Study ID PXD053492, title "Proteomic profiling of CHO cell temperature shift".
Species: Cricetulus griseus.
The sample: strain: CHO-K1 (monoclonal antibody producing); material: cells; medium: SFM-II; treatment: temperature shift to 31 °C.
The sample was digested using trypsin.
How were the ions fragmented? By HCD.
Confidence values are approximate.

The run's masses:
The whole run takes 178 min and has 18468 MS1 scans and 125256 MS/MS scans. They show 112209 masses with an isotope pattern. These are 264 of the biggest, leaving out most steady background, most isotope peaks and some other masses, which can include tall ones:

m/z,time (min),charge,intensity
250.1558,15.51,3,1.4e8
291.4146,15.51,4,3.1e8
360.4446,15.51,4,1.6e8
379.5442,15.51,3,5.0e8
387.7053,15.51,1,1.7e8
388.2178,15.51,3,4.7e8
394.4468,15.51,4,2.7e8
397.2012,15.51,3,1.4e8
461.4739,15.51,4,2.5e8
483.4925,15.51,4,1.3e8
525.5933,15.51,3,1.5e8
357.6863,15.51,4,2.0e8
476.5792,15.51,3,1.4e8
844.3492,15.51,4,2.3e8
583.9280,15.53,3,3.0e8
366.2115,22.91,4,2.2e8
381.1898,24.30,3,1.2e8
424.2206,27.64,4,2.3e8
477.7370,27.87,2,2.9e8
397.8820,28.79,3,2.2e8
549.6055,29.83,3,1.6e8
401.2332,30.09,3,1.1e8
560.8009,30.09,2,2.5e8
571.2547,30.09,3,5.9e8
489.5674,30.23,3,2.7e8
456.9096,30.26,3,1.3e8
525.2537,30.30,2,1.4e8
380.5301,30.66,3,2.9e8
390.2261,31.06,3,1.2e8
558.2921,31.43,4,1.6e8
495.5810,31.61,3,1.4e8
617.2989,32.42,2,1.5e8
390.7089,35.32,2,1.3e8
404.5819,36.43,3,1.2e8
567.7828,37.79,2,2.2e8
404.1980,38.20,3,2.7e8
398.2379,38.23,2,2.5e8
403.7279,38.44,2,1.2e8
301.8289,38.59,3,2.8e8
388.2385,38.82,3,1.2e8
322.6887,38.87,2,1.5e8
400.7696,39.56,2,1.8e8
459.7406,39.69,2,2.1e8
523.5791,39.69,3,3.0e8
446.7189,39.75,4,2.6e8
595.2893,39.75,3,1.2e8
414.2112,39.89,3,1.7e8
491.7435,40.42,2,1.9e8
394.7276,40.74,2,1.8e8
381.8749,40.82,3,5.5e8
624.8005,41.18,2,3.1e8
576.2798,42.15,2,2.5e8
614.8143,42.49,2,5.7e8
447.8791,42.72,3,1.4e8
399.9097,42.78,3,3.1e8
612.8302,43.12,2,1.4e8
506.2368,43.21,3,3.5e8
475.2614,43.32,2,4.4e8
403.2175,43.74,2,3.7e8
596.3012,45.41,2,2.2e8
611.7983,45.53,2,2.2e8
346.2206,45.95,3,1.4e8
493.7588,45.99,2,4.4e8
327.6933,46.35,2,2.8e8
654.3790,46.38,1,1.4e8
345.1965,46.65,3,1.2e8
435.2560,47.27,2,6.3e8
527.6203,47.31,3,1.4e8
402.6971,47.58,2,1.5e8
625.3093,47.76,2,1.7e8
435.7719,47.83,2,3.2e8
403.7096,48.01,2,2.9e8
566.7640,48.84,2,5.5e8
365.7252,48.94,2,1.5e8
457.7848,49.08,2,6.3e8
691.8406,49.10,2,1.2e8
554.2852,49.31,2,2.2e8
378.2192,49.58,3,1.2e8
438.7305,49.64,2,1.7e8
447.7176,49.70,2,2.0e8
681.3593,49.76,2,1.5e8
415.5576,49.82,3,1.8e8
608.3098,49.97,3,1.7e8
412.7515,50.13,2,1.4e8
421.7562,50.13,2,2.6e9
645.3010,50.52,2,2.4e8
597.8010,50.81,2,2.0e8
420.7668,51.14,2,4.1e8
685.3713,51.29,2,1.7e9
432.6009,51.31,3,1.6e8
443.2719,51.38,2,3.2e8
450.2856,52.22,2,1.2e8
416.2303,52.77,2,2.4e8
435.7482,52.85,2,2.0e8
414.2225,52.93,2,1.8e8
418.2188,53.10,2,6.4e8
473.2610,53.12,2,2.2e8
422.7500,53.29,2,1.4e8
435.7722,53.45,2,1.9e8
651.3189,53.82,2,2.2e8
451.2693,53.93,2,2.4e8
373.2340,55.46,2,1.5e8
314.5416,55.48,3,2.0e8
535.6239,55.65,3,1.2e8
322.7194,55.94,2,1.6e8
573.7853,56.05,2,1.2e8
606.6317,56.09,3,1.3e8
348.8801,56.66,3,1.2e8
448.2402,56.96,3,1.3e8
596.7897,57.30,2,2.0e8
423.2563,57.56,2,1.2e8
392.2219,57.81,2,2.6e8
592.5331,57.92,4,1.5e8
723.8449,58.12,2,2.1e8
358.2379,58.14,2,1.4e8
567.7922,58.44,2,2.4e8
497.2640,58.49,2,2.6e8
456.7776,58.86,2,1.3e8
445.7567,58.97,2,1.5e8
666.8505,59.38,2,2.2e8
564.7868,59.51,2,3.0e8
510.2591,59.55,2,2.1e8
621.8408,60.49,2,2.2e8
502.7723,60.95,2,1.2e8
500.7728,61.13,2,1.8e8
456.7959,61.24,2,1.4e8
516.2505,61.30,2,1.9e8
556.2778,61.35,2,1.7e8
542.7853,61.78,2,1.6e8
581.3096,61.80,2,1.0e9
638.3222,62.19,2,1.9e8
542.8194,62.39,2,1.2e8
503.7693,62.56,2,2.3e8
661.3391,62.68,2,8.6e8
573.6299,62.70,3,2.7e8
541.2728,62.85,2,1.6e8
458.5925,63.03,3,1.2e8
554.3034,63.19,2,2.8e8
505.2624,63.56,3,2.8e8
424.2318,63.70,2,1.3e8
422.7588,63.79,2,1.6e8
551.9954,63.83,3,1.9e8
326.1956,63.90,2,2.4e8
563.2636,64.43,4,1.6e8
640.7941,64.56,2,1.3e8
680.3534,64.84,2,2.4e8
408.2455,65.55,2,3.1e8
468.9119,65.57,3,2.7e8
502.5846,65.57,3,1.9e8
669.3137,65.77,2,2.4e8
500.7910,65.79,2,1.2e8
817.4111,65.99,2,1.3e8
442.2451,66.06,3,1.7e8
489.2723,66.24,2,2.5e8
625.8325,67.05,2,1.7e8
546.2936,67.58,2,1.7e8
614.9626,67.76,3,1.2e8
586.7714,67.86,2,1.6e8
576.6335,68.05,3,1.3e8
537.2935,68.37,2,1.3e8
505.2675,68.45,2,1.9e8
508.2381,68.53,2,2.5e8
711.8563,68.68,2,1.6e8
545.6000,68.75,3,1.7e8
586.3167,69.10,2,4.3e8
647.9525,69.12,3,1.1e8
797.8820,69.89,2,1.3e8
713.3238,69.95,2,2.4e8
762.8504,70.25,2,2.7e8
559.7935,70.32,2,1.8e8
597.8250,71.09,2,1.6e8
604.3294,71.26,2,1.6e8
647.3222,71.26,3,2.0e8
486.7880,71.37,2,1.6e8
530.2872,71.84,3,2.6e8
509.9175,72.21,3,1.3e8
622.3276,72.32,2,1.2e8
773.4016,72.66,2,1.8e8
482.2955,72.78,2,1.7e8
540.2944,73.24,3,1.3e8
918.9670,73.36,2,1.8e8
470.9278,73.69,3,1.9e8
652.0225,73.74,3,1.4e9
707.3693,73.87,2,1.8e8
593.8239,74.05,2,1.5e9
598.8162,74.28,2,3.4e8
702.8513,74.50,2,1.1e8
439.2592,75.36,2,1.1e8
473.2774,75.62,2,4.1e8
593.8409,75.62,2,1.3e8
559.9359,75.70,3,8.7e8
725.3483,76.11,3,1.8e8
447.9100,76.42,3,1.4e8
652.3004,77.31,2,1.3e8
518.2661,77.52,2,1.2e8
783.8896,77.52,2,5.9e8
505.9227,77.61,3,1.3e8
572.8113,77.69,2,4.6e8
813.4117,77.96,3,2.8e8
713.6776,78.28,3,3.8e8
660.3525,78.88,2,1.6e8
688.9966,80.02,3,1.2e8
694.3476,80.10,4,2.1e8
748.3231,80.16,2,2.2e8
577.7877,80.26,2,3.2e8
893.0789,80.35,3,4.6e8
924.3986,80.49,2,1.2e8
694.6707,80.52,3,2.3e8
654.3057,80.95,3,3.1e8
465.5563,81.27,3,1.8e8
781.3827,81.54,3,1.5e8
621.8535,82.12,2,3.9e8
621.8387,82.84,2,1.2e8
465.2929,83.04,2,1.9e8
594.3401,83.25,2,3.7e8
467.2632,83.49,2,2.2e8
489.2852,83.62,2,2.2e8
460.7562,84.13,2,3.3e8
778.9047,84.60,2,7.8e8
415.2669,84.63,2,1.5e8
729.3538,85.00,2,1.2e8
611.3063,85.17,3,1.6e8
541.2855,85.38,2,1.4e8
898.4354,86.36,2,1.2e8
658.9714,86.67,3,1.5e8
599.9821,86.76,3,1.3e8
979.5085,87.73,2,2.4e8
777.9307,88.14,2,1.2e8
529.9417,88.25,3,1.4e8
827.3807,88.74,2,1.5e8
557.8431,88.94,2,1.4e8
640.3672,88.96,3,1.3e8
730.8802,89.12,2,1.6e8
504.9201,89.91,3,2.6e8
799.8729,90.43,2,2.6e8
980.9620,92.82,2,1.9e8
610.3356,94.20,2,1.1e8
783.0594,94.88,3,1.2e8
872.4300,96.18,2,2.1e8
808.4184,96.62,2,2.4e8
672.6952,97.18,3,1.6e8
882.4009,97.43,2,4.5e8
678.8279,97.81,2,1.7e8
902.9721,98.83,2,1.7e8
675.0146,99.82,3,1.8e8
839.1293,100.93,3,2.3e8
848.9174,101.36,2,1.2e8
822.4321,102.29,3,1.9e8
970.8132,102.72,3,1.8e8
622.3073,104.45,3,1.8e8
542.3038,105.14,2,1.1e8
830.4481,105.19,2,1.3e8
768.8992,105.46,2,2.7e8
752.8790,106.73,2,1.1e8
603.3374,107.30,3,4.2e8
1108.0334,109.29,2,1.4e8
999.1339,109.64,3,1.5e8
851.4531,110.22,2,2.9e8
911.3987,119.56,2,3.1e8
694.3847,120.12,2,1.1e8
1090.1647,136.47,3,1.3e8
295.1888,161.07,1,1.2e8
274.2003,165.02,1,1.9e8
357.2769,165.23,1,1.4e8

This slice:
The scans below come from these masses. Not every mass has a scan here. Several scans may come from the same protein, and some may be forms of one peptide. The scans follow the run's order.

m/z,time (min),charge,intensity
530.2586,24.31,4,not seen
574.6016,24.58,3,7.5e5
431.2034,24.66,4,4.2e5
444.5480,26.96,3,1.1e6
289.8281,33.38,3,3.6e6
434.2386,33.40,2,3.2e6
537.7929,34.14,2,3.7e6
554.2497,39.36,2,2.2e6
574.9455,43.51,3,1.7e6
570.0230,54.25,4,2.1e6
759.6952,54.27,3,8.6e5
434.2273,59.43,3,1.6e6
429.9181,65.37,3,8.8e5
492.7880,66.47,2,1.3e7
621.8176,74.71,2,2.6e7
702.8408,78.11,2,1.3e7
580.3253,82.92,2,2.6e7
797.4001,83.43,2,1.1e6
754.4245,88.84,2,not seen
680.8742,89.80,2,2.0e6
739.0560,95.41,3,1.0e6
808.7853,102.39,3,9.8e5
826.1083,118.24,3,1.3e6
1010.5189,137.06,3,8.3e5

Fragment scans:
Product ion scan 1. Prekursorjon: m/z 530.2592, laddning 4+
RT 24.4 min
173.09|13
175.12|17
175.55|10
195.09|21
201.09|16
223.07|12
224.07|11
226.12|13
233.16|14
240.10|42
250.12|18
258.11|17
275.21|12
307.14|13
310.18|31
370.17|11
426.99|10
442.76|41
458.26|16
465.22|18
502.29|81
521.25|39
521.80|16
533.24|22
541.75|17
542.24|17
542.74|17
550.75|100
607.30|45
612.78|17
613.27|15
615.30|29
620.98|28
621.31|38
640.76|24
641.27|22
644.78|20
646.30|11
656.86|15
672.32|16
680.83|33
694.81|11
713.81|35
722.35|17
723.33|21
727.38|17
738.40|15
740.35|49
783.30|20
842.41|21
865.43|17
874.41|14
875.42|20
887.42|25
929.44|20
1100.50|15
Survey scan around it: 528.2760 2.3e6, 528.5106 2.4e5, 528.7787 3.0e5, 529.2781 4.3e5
Peak assignments: 240.10 b2-18; 258.11 b2; 275.21 y2; 465.22 y8(2+); 541.75 y10-18(2+); 542.24 y10-17(2+); 542.74 y10-17(2+) iso1; 550.75 y10(2+); 607.30 y11(2+); 620.98 y17(3+); 621.31 y17(3+) iso1; 672.32 y12-17(2+); 680.83 y12(2+); 727.38 y6; 740.35 b7-18; 842.41 y7; 887.42 b8-18; 929.44 y8; 1100.50 y10
Match: EQGTDKVFLGNSDNNSHKK
Certainty: probable, 90%
From: Lactadherin isoform X5 (Mfge8, A0A9J7JJT4)

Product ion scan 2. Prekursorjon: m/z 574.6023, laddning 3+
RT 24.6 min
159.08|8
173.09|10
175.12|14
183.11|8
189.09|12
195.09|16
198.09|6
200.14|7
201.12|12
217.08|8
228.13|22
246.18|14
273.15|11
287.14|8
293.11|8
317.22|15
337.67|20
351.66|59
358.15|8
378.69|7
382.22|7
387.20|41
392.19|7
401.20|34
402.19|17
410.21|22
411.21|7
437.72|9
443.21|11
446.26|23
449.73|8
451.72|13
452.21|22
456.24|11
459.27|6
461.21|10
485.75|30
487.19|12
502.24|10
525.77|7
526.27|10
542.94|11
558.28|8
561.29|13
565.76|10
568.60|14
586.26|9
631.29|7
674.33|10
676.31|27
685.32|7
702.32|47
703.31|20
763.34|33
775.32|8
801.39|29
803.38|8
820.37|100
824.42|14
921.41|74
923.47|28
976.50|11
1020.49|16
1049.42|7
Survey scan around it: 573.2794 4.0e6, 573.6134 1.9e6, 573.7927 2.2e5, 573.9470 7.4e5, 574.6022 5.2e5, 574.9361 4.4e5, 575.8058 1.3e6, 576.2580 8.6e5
Peak assignments: 159.08 internal TG; 183.11 internal VT-18; 195.09 internal GH; 201.12 internal VT; 246.18 y2; 287.14 b5(2+); 293.11 internal YE; 317.22 y3; 351.66 b6(2+); 358.15 internal GHY; 382.22 a4; 392.19 b7-18(2+); 401.20 b7(2+); 410.21 b4; 443.21 b8-17(2+); 446.26 y4; 451.72 b8(2+); 461.21 y9(2+); 487.19 internal GHYE; 561.29 y5; 568.60 p-18(3+); 674.33 a6; 676.31 y6; 702.32 b6; 763.34 y7; 801.39 b7; 820.37 y8; 921.41 y9; 1020.49 y10
Match: SKGHYEVTGSDDEAVK
Certainty: secure, 99%
From: Neuroblast differentiation-associated protein AHNAK isoform X20 (Ahnak, A0A9J7GVT0)

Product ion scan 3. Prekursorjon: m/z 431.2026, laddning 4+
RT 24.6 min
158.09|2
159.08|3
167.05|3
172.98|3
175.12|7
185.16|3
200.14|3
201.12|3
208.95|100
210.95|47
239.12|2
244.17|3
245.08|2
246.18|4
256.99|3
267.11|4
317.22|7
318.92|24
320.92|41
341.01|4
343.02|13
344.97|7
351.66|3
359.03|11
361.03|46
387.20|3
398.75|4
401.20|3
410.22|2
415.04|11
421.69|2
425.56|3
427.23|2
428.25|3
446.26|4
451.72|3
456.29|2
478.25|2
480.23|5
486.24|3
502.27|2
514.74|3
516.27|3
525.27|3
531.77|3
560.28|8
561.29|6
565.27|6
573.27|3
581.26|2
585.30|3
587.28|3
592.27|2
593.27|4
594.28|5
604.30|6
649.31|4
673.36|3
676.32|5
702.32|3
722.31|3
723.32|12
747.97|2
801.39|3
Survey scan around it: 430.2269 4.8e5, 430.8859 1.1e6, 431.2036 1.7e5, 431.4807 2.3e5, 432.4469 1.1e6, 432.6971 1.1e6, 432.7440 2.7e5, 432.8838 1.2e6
The same neutral mass as scan 2, in a different charge state and at about the same time. The peaks in common include scan 2's b7, b7(2+), b8(2+), y2, y3, y4, y5 and y6.
Peak assignments: 246.18 y2; 317.22 y3; 351.66 b6(2+); 401.20 b7(2+); 410.22 b4; 428.25 y4-18; 446.26 y4; 451.72 b8(2+); 480.23 b9(2+); 514.74 b10-18(2+); 561.29 y5; 573.27 b5; 581.26 b11(2+); 676.32 y6; 702.32 b6; 801.39 b7
Match: SKGHYEVTGSDDEAVK
Certainty: probable, 90%
From: Neuroblast differentiation-associated protein AHNAK isoform X20 (Ahnak, A0A9J7GVT0)

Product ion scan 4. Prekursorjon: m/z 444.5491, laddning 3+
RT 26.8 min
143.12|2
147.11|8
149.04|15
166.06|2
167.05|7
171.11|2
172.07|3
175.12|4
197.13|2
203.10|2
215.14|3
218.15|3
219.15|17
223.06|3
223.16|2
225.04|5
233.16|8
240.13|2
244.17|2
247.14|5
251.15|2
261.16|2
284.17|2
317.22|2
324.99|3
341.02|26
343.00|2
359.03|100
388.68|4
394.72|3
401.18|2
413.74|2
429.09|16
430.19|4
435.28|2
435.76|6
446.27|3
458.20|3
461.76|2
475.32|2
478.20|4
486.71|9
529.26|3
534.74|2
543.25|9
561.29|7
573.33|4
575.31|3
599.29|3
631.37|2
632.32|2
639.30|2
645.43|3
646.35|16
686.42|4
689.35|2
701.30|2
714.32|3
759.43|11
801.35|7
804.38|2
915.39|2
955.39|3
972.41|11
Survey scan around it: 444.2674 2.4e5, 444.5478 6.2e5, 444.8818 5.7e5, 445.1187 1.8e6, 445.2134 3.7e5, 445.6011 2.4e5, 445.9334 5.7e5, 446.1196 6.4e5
Peak assignments: 147.11 y1; 219.15 a2; 247.14 b2; 284.17 y2; 401.18 y7(2+); 458.20 y8(2+); 478.20 y9-17(2+); 486.71 y9(2+); 534.74 y10-17(2+); 543.25 y10(2+); 599.29 y5; 714.32 y6; 801.35 y7; 915.39 y8; 955.39 y9-17; 972.41 y9
Match: VFLGNSDNNSHK
Certainty: secure, 99%
From: Lactadherin isoform X5 (Mfge8, A0A9J7JJT4)
Another precursor seems to contribute: KGDEVDGADEVAK [z=3] - 218.15 y2; 317.22 y3; 430.19 b4; 529.26 b5; 561.29 y5; 632.32 y6; 689.35 y7; 804.38 y8

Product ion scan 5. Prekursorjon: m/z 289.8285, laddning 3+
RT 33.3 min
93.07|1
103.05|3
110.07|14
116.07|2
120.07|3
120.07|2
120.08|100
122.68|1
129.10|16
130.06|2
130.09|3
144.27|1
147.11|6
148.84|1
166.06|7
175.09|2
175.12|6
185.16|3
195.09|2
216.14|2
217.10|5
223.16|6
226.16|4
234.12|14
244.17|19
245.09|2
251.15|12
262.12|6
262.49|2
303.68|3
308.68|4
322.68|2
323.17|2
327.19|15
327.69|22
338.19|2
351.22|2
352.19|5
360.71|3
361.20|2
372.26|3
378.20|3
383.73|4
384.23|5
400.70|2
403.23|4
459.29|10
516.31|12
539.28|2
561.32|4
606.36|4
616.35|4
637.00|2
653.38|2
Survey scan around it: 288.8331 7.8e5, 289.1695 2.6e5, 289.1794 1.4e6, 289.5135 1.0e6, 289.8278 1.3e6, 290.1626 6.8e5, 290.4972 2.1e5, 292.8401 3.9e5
Peak assignments: 120.08 F immonium; 129.10 y1-18; 130.09 y1-17; 147.11 y1; 216.14 internal SK; 226.16 y2-18; 234.12 a2; 244.17 y2; 245.09 b2-17; 262.12 b2; 303.68 y5(2+); 352.19 y6-17(2+); 360.71 y6(2+); 372.26 y3; 459.29 y4; 606.36 y5
Match: FNFSKPK
Certainty: secure, 99%
From: Neuroblast differentiation-associated protein AHNAK isoform X20 (Ahnak, A0A9J7GVT0)

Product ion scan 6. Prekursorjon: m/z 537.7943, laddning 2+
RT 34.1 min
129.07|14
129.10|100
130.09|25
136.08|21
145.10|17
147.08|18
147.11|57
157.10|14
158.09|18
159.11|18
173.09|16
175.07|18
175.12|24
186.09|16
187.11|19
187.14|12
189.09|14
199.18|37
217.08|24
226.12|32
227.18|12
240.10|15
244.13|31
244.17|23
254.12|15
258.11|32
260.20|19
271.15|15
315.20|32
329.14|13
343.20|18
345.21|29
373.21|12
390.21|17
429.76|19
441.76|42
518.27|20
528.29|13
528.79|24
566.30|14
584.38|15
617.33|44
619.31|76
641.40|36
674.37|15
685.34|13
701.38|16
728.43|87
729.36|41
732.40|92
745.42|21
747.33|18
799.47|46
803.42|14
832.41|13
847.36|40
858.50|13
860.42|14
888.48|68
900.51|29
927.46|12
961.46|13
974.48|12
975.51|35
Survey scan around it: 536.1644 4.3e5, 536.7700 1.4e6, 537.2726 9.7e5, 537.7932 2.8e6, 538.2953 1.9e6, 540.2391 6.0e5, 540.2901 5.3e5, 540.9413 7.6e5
Peak assignments: 158.09 y1-17; 159.11 a2; 175.12 y1; 187.11 b2; 226.12 b3-18; 244.13 b3; 315.20 a4; 343.20 b4; 390.21 y4; 518.27 y5; 528.79 p-18(2+); 619.31 y6; 732.40 y7; 888.48 y9; 975.51 y10
Match: VSGVITQGASR
Certainty: secure, 99%
From: Lactadherin isoform X5 (Mfge8, A0A9J7JJT4)
Another precursor seems to contribute: SSTASGPQVLK [z=2] - 147.11 y1; 175.07 b2; 260.20 y2; 584.38 y5; 641.40 y6; 728.43 y7; 799.47 y8; 900.51 y9

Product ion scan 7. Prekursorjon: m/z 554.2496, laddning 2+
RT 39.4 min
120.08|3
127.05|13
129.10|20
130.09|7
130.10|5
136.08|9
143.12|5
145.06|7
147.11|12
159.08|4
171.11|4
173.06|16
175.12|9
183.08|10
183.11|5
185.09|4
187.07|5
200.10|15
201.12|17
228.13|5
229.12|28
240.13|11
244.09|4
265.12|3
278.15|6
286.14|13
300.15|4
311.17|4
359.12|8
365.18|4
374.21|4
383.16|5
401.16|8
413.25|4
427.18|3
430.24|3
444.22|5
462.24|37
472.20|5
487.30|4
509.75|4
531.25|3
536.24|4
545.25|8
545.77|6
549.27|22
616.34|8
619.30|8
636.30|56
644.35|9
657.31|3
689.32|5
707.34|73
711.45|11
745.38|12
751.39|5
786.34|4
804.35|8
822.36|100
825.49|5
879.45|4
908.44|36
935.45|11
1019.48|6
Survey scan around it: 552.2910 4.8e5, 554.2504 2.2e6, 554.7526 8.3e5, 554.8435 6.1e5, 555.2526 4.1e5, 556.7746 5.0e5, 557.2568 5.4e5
Peak assignments: 129.10 y1-18; 130.09 y1-17; 145.06 a2; 147.11 y1; 159.08 internal AS; 173.06 b2; 185.09 internal SP; 187.07 internal DA; 201.12 internal DL-28; 229.12 internal DL; 278.15 y2; 286.14 b3; 300.15 internal LDA; 365.18 y3; 383.16 b4-18; 401.16 b4; 462.24 y4; 472.20 b5; 531.25 y5-18; 545.25 p-18(2+); 549.27 y5; 636.30 y6; 689.32 y7-18; 707.34 y7; 804.35 y8-18; 822.36 y8; 935.45 y9
Match: GDLDASSPSMK
Certainty: secure, 99%
From: Neuroblast differentiation-associated protein AHNAK isoform X20 (Ahnak, A0A9J7GVT0)
Another precursor seems to contribute: AQYEEIAQR [z=2] - 175.12 y1; 200.10 b2; 374.21 y3; 487.30 y4; 616.34 y5; 745.38 y6; 908.44 y7

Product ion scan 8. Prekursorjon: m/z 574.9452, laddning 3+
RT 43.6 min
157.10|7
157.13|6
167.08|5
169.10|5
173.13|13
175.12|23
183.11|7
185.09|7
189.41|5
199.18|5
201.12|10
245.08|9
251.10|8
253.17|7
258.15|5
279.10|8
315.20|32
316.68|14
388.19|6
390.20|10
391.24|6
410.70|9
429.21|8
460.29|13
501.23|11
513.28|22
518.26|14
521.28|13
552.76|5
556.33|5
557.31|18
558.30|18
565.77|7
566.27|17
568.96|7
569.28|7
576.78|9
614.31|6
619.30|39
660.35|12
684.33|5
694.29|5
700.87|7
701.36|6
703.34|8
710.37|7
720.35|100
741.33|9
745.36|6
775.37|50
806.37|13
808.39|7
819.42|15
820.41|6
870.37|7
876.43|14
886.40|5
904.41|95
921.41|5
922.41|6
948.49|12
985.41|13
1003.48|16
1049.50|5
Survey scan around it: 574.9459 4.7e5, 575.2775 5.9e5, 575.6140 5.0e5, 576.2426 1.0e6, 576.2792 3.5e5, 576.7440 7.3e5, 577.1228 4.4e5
Peak assignments: 173.13 internal VT-28; 183.11 internal VT-18; 201.12 internal VT; 245.08 internal DE; 253.17 b2-17; 258.15 y2-18; 388.19 b6(2+); 390.20 y3; 501.23 y4-17; 513.28 b4; 518.26 y4; 552.76 b9(2+); 569.28 p-17(3+); 619.30 y5; 660.35 b5; 720.35 y6; 775.37 b6; 819.42 y7; 886.40 b7-18; 904.41 b7; 1003.48 b8
Match: LRQDFDEVTTQNEK
Certainty: secure, 99%
From: E3 ubiquitin protein ligase (Rnf20, G3HJY1)

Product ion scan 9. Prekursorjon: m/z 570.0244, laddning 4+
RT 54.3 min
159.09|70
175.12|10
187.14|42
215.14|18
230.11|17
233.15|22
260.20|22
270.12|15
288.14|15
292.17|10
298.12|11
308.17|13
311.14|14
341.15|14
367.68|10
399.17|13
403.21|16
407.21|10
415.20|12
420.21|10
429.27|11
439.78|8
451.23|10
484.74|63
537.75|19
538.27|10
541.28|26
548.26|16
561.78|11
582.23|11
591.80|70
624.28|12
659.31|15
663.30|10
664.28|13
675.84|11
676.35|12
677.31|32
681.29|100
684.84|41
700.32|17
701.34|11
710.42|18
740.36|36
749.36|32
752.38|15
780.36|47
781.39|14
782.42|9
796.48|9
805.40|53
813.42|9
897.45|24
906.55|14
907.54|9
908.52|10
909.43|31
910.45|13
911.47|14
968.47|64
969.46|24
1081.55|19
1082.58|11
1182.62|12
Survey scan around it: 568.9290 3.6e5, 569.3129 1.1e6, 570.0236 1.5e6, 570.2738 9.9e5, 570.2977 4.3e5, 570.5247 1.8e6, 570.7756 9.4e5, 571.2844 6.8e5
Peak assignments: 159.09 W immonium; 187.14 internal TI-28; 215.14 internal TI; 292.17 internal YK; 308.17 b3; 341.15 b7(2+); 403.21 y7(2+); 415.20 internal VEW; 420.21 y4; 484.74 y8(2+); 541.28 y9(2+); 548.26 y5; 591.80 y10(2+); 624.28 b6; 664.28 b7-17; 675.84 y11-18(2+); 677.31 y6; 681.29 b7; 684.84 y11(2+); 740.36 y12-18(2+); 749.36 y12(2+); 780.36 b8; 805.40 y7; 968.47 y8; 1081.55 y9
Match: VAHSNDGVEWTIYKEQGTDK
Certainty: secure, 99%
From: Lactadherin isoform X5 (Mfge8, A0A9J7JJT4)

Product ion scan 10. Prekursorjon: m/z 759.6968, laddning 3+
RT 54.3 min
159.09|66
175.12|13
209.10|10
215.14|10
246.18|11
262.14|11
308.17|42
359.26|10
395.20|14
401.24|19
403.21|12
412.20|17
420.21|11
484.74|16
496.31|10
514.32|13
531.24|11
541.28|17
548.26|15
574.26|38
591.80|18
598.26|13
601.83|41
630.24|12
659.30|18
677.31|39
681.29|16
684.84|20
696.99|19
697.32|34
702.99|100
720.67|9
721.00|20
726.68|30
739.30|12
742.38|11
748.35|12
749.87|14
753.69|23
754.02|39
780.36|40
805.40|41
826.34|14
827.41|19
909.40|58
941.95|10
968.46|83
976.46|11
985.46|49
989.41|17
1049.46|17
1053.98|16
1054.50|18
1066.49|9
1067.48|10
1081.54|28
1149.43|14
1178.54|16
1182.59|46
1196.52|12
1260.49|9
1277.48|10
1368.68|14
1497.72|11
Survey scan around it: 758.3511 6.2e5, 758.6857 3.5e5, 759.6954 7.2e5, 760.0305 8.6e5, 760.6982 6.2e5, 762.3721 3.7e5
Same neutral mass as scan 9, at another charge and at about the same time. Recurring here: that scan's y7, y7(2+), y8, y8(2+), y9, y9(2+), y10(2+) and y11(2+).
Peak assignments: 159.09 W immonium; 209.10 internal AH; 215.14 internal TI; 262.14 y2; 308.17 b3; 395.20 b4; 403.21 y7(2+); 420.21 y4; 484.74 y8(2+); 531.24 y5-17; 541.28 y9(2+); 548.26 y5; 591.80 y10(2+); 659.30 y6-18; 677.31 y6; 681.29 b7; 684.84 y11(2+); 702.99 y18(3+); 753.69 p-18(3+); 754.02 p-17(3+); 780.36 b8; 805.40 y7; 827.41 y14(2+); 909.40 b9; 941.95 y16(2+); 968.46 y8; 976.46 y17-18(2+); 985.46 y17(2+); 1053.98 y18(2+); 1081.54 y9; 1178.54 b11-18; 1182.59 y10; 1196.52 b11; 1368.68 y11; 1497.72 y12
Match: VAHSNDGVEWTIYKEQGTDK
Certainty: secure, 99%
From: Lactadherin isoform X5 (Mfge8, A0A9J7JJT4)

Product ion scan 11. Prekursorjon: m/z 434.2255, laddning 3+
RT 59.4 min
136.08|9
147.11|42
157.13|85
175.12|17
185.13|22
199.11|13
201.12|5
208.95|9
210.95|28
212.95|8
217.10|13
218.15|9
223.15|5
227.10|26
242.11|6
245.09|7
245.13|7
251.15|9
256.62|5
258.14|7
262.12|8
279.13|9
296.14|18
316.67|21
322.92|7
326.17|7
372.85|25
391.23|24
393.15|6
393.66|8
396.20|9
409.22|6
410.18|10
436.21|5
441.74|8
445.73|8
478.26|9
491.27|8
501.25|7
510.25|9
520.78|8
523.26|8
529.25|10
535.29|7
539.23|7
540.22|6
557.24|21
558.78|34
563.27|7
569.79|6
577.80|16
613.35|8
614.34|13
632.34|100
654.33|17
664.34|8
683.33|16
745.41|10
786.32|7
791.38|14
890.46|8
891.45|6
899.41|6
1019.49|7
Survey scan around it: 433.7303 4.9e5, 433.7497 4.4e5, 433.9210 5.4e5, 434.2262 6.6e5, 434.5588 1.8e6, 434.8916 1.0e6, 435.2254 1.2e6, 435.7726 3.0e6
Peak assignments: 136.08 Y immonium; 147.11 y1; 157.13 a2; 185.13 b2; 201.12 y2-17; 218.15 y2; 372.85 y9(3+); 396.20 y6(2+); 445.73 y7(2+); 491.27 y4; 501.25 y8-18(2+); 510.25 y8(2+); 558.78 y9(2+); 654.33 y5; 786.32 internal PEVHYC[Carbamidomethyl]; 791.38 y6; 890.46 y7; 1019.49 y8
Match: ALPEVHYC[Carbamidomethyl]LAK
Certainty: secure, 99%
From: Galactose-1-phosphate uridylyltransferase (Galt, A0A9J7FJK0)

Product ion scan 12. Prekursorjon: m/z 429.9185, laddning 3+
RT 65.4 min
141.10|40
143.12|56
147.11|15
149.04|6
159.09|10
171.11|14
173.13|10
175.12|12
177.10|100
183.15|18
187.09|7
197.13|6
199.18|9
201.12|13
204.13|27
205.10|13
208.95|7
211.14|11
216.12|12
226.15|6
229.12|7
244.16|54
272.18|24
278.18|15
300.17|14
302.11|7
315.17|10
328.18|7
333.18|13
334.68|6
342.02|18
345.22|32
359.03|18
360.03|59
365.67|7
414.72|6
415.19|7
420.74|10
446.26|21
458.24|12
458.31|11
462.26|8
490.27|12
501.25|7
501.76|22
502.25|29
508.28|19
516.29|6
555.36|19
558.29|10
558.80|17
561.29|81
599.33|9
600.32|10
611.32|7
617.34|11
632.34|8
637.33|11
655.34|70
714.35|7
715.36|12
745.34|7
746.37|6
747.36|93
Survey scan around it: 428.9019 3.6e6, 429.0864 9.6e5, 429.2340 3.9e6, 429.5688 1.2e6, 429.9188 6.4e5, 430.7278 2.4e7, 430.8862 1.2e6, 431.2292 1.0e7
Peak assignments: 175.12 y1; 278.18 y5(2+); 345.22 y3; 458.31 y4; 555.36 y5; 632.34 b5
Match: KNIFETPIVAR
Certainty: probable, 90%
From: Lactadherin isoform X5 (Mfge8, A0A9J7JJT4)

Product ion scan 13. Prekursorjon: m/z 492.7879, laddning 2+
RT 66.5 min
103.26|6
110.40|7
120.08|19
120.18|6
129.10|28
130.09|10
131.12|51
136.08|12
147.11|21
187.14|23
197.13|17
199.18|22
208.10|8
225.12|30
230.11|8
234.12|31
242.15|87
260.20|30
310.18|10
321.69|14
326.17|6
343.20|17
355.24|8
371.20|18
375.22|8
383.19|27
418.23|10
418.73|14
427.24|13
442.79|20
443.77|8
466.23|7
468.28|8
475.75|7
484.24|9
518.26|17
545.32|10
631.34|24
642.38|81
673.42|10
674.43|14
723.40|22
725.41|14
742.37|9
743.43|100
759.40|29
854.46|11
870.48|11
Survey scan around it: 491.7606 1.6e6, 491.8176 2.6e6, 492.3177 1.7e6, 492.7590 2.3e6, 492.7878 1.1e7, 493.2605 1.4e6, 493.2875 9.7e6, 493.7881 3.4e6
Peak assignments: 129.10 y1-18; 130.09 y1-17; 147.11 y1; 225.12 b2-17; 230.11 internal QT; 242.15 b2; 260.20 y2; 321.69 y6(2+); 326.17 b3-17; 343.20 b3; 383.19 internal PGLD; 427.24 y8-18(2+); 642.38 y6; 743.43 y7; 854.46 y8-17
Match: LQTPGLDLK
Certainty: secure, 99%
From: Neuroblast differentiation-associated protein AHNAK isoform X20 (Ahnak, A0A9J7GVT0)
Another precursor seems to contribute: LLQLVEDR [z=2] - 355.24 b3; 518.26 y4; 631.34 y5; 759.40 y6

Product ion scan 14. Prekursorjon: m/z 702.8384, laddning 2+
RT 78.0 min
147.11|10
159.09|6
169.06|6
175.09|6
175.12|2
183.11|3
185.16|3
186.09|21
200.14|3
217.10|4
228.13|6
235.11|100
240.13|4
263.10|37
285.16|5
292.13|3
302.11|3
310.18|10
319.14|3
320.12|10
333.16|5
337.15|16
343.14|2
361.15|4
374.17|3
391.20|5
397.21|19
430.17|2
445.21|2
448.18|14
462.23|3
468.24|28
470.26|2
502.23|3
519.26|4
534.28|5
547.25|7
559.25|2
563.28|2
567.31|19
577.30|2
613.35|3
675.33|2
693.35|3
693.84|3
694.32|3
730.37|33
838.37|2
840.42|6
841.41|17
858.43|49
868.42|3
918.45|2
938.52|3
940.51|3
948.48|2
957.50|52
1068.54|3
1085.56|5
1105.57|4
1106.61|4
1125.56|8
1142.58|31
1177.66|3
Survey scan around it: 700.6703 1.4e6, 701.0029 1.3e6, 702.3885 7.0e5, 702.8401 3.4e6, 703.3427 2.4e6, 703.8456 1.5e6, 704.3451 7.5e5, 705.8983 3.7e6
Peak assignments: 147.11 y1; 186.09 internal GQ; 200.14 internal QV-28; 228.13 internal QV; 235.11 a2; 263.10 b2; 285.16 internal GQV; 292.13 a3; 302.11 b3-18; 310.18 y2; 320.12 b3; 333.16 internal FGQ; 391.20 internal VQY; 397.21 y3; 430.17 b4-18; 448.18 b4; 462.23 internal QYVA; 468.24 y4; 519.26 a5; 534.28 y9-18(2+); 547.25 b5; 563.28 y10-17(2+); 567.31 y5; 693.84 p-18(2+); 694.32 p-17(2+); 730.37 y6; 838.37 b7; 840.42 y7-18; 841.41 y7-17; 858.43 y7; 957.50 y8; 1068.54 y9-17; 1085.56 y9; 1125.56 y10-17; 1142.58 y10
Match: DFGQVQYVASYK
Certainty: secure, 99%
From: Lactadherin isoform X5 (Mfge8, A0A9J7JJT4)

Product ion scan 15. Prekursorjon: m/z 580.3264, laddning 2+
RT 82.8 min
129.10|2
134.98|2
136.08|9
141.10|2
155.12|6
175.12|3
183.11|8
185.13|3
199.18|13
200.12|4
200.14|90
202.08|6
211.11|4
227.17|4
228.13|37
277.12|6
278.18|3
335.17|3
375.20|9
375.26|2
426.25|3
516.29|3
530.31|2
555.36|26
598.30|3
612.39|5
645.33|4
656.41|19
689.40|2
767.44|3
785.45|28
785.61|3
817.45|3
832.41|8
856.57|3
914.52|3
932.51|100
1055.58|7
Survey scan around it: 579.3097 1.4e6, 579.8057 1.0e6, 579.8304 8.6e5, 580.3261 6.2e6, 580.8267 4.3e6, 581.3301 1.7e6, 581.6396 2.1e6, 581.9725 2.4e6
Against scan 12, this peptide measures about 128.10 Da lighter. The peaks in common include that scan's y1, y5 and y5(2+).
Peak assignments: 175.12 y1; 200.14 a2; 211.11 b2-17; 228.13 b2; 277.12 internal FE; 278.18 y5(2+); 375.20 b3; 555.36 y5; 656.41 y6; 767.44 y7-18; 785.45 y7; 932.51 y8
Match: NIFETPIVAR
Certainty: secure, 99%
From: Lactadherin isoform X5 (Mfge8, A0A9J7JJT4)

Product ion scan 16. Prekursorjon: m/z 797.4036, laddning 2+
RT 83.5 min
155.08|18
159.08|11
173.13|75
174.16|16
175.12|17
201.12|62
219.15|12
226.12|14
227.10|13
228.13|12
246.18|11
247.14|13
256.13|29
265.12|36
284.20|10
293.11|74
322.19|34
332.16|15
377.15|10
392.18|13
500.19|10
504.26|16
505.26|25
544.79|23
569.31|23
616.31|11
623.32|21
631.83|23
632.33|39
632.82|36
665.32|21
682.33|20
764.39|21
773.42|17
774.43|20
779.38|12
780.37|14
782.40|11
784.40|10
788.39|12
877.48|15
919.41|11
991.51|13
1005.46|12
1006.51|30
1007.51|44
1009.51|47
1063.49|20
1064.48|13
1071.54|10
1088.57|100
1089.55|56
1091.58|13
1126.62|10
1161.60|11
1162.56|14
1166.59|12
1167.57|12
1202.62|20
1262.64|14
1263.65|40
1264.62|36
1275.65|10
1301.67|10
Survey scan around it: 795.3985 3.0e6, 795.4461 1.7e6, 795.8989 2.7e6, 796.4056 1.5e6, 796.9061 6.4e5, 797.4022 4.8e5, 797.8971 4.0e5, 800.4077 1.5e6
Peak assignments: 265.12 a2; 293.11 b2; 392.18 b3; 544.79 y9(2+); 665.32 y5; 764.39 y6; 788.39 p-18(2+); 877.48 y7; 991.51 y8; 1071.54 y9-17; 1088.57 y9; 1202.62 y10; 1301.67 y11
Match: YEVNPNLVNQFEK
Certainty: probable, 90%
From: CTP synthase (Ctps2, A0A8C2MNL1)

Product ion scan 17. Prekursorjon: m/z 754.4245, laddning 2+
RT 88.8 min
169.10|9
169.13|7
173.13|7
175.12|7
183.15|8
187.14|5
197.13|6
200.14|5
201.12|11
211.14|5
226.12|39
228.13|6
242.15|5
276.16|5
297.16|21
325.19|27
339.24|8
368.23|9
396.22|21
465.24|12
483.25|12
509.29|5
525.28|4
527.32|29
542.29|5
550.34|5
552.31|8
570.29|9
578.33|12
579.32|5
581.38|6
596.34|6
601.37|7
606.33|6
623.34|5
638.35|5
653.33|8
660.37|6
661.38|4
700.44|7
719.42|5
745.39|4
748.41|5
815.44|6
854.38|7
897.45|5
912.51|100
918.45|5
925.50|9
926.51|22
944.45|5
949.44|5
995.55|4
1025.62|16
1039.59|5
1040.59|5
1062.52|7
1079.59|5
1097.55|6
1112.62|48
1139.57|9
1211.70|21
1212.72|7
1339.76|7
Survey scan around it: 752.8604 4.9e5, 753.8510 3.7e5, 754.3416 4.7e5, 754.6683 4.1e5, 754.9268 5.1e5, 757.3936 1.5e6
Peak assignments: 169.10 b2; 173.13 internal SI-28; 183.15 internal IP-28; 200.14 internal QV-28; 201.12 internal SI; 211.14 internal IP; 226.12 internal PQ; 228.13 internal QV; 242.15 internal QL; 297.16 b3; 325.19 internal PQV; 368.23 a4; 396.22 b4; 465.24 b5-18; 483.25 b5; 578.33 b6-18; 579.32 b6-17; 596.34 b6; 601.37 y5; 661.38 y12-18(2+); 700.44 y6; 912.51 y8; 1025.62 y9; 1112.62 y10; 1211.70 y11; 1339.76 y12
Match: APQVSIPDVNVQLK
Certainty: secure, 99%
From: Neuroblast differentiation-associated protein AHNAK isoform X20 (Ahnak, A0A9J7GVT0)

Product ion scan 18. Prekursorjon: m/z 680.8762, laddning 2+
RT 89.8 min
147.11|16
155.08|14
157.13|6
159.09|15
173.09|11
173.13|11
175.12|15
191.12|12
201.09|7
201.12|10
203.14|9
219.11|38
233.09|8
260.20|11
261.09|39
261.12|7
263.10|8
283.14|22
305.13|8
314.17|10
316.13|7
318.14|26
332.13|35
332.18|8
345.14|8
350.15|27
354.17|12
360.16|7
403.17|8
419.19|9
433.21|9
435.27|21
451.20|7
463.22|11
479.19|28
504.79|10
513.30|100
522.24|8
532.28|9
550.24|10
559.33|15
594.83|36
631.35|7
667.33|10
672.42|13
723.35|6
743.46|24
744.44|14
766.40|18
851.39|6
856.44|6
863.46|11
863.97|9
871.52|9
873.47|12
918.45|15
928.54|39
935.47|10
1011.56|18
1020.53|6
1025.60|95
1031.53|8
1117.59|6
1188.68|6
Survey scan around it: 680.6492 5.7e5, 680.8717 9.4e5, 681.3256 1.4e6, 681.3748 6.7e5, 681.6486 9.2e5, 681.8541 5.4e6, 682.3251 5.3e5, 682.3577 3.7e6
Peak assignments: 147.11 y1; 155.08 b2-18; 173.09 b2; 201.09 internal AE; 260.20 y2; 261.12 internal YP; 283.14 internal PGQ; 314.17 internal IAE; 318.14 b3-18; 354.17 internal PGQA; 419.19 internal TYPG; 504.79 y10-17(2+); 513.30 y10(2+); 594.83 y11(2+); 672.42 y6; 743.46 y7; 871.52 y8; 928.54 y9; 1025.60 y10
Match: ATYPGQAIAEVLK
Certainty: secure, 99%
From: Lactadherin isoform X5 (Mfge8, A0A9J7JJT4)

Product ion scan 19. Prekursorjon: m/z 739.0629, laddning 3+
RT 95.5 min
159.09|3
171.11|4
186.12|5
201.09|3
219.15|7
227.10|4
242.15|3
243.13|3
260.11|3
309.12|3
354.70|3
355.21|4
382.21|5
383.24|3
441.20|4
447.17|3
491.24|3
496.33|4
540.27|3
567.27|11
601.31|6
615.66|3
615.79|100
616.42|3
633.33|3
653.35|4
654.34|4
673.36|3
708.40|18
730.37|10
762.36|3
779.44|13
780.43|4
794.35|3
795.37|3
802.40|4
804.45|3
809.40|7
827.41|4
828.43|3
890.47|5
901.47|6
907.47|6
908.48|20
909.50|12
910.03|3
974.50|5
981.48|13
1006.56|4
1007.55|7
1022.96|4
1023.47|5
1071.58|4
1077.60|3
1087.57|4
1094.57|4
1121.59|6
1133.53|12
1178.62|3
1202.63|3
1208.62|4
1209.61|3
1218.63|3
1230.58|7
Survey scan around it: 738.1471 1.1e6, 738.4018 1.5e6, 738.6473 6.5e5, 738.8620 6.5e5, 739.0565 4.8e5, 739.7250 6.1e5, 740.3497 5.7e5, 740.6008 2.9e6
Peak assignments: 354.70 y6(2+); 382.21 internal PGIN; 383.24 y3; 441.20 internal PDLD; 496.33 y4; 540.27 b5; 653.35 b6; 708.40 y6; 779.44 y7; 809.40 b8-18; 827.41 b8; 890.47 y8-18; 908.48 y8; 981.48 b10; 1007.55 y9; 1094.57 b11; 1121.59 y10; 1208.62 b12
Match: VPDLDISSPGINVEAPDIHVK
Certainty: probable, 90%
From: Neuroblast differentiation-associated protein AHNAK isoform X20 (Ahnak, A0A9J7GVT0)

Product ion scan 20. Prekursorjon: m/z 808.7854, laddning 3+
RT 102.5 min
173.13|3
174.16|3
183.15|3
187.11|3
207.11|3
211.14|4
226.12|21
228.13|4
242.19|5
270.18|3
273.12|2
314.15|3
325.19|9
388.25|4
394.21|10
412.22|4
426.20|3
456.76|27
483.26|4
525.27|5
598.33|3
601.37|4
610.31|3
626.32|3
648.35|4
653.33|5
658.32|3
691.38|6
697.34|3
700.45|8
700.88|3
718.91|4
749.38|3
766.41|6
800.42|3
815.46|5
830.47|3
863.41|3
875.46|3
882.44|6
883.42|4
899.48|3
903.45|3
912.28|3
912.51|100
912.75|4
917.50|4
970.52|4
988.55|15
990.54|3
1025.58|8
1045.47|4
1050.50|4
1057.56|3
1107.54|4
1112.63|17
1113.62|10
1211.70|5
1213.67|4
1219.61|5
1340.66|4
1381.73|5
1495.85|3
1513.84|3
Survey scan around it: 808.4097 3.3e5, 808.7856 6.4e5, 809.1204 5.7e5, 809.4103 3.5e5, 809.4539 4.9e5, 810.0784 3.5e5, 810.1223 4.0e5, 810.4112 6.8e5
Compared with scan 17, this peptide measures about 916.50 Da heavier. Shared peaks include scan 17's y5, y8, y10 and y11. Moved by the same mass: that scan's b3 to 1213.67 (b12 here).
Peak assignments: 183.15 internal IP-28; 187.11 internal SV; 211.14 internal IP; 226.12 internal PQ; 228.13 internal QV; 242.19 b2; 325.19 internal PQV; 388.25 y3; 412.22 internal PQVS; 426.20 internal PDVN; 456.76 y8(2+); 525.27 internal PDVNV; 598.33 b12-18(2+); 601.37 y5; 648.35 b13-17(2+); 653.33 internal PDVNVQ; 691.38 b14-18(2+); 718.91 y13(2+); 815.46 y7; 830.47 b8; 912.51 y8; 917.50 b9; 970.52 b10-18; 988.55 b10; 1112.63 y10; 1211.70 y11; 1213.67 b12
Match: IKAPSFSVSAPQVSIPDVNVQLK
Certainty: secure, 99%
From: Neuroblast differentiation-associated protein AHNAK isoform X20 (Ahnak, A0A9J7GVT0)

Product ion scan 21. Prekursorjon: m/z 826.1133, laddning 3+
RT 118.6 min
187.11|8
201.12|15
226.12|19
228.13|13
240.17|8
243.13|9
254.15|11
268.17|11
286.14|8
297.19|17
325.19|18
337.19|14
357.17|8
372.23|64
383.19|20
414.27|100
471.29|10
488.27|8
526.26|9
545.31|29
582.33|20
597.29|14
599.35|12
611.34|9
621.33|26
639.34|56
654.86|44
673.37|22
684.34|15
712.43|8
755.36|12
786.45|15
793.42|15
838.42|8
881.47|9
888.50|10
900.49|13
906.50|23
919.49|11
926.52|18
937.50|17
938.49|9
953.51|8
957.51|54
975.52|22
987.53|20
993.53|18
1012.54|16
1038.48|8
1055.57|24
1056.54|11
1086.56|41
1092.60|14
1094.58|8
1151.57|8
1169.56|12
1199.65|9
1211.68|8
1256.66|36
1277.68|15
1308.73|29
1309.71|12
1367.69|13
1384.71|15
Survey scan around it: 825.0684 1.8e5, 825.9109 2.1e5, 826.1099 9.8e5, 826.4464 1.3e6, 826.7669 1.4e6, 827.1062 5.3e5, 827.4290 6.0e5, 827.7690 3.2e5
Peak assignments: 187.11 internal SV; 201.12 internal SL; 226.12 b3; 228.13 internal VQ; 243.13 internal LE; 268.17 internal PAV; 297.19 a4; 325.19 b4; 337.19 y6(2+); 357.17 internal GLEG; 414.27 y4; 526.26 b7; 545.31 y5; 621.33 b8-18; 639.34 b8; 673.37 y6; 684.34 y13-17(2+); 786.45 y7; 793.42 b10; 888.50 b11-18; 900.49 y8; 906.50 b11; 919.49 y18(2+); 957.51 y9; 975.52 b12-18; 993.53 b12; 1086.56 y10; 1092.60 b13; 1199.65 y11; 1256.66 y12; 1277.68 b15; 1367.69 y13-17; 1384.71 y13
Match: GPAVGGSLPGISVQGLEGNLQMPGIK
Certainty: secure, 98%
From: Neuroblast differentiation-associated protein AHNAK isoform X20 (Ahnak, A0A9J7GVT0)

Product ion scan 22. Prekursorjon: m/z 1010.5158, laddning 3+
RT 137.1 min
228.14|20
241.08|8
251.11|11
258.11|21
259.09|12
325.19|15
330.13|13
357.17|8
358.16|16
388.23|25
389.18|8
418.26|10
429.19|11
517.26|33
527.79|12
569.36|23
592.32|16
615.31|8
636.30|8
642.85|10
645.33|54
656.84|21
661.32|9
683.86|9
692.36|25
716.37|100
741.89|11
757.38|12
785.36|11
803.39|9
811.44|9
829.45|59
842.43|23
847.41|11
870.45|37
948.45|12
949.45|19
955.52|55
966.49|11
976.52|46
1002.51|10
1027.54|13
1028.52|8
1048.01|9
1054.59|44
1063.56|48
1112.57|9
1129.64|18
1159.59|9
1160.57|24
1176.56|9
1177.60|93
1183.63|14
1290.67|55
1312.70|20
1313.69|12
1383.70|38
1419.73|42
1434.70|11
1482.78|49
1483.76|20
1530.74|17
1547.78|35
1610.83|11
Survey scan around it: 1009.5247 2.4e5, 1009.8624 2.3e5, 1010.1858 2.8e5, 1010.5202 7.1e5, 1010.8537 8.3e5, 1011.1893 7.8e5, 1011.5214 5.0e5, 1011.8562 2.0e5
Peak assignments: 228.14 internal LN; 241.08 internal EE-18; 258.11 internal QE; 259.09 internal EE; 330.13 internal EEA; 358.16 internal VEE; 388.23 y3; 517.26 y4; 527.79 b10(2+); 592.32 b11(2+); 615.31 b6; 645.33 y5; 656.84 b12(2+); 683.86 b13-17(2+); 692.36 b13(2+); 716.37 y6; 741.89 b14(2+); 811.44 y7-18; 829.45 y7; 842.43 b8; 870.45 b16(2+); 955.52 b9; 976.52 y8; 1027.54 b19(2+); 1054.59 b10; 1063.56 y9; 1159.59 y10-18; 1160.57 y10-17; 1177.60 y10; 1183.63 b11; 1290.67 y11; 1383.70 b13; 1419.73 y12; 1482.78 b14; 1530.74 y13-17; 1547.78 y13; 1610.83 b15
Match: KLNSGDNLIVEEAVQELNSFLAQENVR
Certainty: secure, 99%
From: E3 ubiquitin protein ligase (Rnf20, G3HJY1)

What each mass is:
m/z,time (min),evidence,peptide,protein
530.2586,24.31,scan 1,EQGTDKVFLGNSDNNSHKK,Mfge8
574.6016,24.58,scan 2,SKGHYEVTGSDDEAVK,Ahnak
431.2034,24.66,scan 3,SKGHYEVTGSDDEAVK,Ahnak
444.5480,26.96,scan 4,VFLGNSDNNSHK,Mfge8
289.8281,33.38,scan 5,FNFSKPK,Ahnak
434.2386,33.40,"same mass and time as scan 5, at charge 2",FNFSKPK,Ahnak
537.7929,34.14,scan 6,VSGVITQGASR,Mfge8
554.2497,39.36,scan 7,GDLDASSPSMK,Ahnak
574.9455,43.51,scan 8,LRQDFDEVTTQNEK,Rnf20
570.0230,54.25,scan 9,VAHSNDGVEWTIYKEQGTDK,Mfge8
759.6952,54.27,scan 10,VAHSNDGVEWTIYKEQGTDK,Mfge8
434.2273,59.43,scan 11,ALPEVHYC[Carbamidomethyl]LAK,Galt
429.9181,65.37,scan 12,KNIFETPIVAR,Mfge8
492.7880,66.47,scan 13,LQTPGLDLK,Ahnak
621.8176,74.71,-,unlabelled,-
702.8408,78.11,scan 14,DFGQVQYVASYK,Mfge8
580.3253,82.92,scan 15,NIFETPIVAR,Mfge8
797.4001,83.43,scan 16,YEVNPNLVNQFEK,Ctps2
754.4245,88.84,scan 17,APQVSIPDVNVQLK,Ahnak
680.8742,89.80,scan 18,ATYPGQAIAEVLK,Mfge8
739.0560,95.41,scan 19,VPDLDISSPGINVEAPDIHVK,Ahnak
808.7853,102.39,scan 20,IKAPSFSVSAPQVSIPDVNVQLK,Ahnak
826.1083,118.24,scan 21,GPAVGGSLPGISVQGLEGNLQMPGIK,Ahnak
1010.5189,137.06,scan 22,KLNSGDNLIVEEAVQELNSFLAQENVR,Rnf20

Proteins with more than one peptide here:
- Scans 1, 4, 6, 9, 10, 12, 14, 15 and 18: 8 peptides of Lactadherin isoform X5 (Mfge8, A0A9J7JJT4). These scans cover residues 116-128, 242-252 and 414-468 of its 490 residues.
- Scans 2, 3, 5, 7, 13, 17, 19, 20 and 21: 8 peptides of Neuroblast differentiation-associated protein AHNAK isoform X20 (Ahnak, A0A9J7GVT0). These scans cover residues 4799-4819, 4862-4884, 4993-5012, 5153-5178, 5385-5391 and 5493-5508 of its 5551 residues.
- Scans 8 and 22: 2 peptides of E3 ubiquitin protein ligase (Rnf20, G3HJY1). These scans cover residues 205-231 and 349-362 of its 975 residues.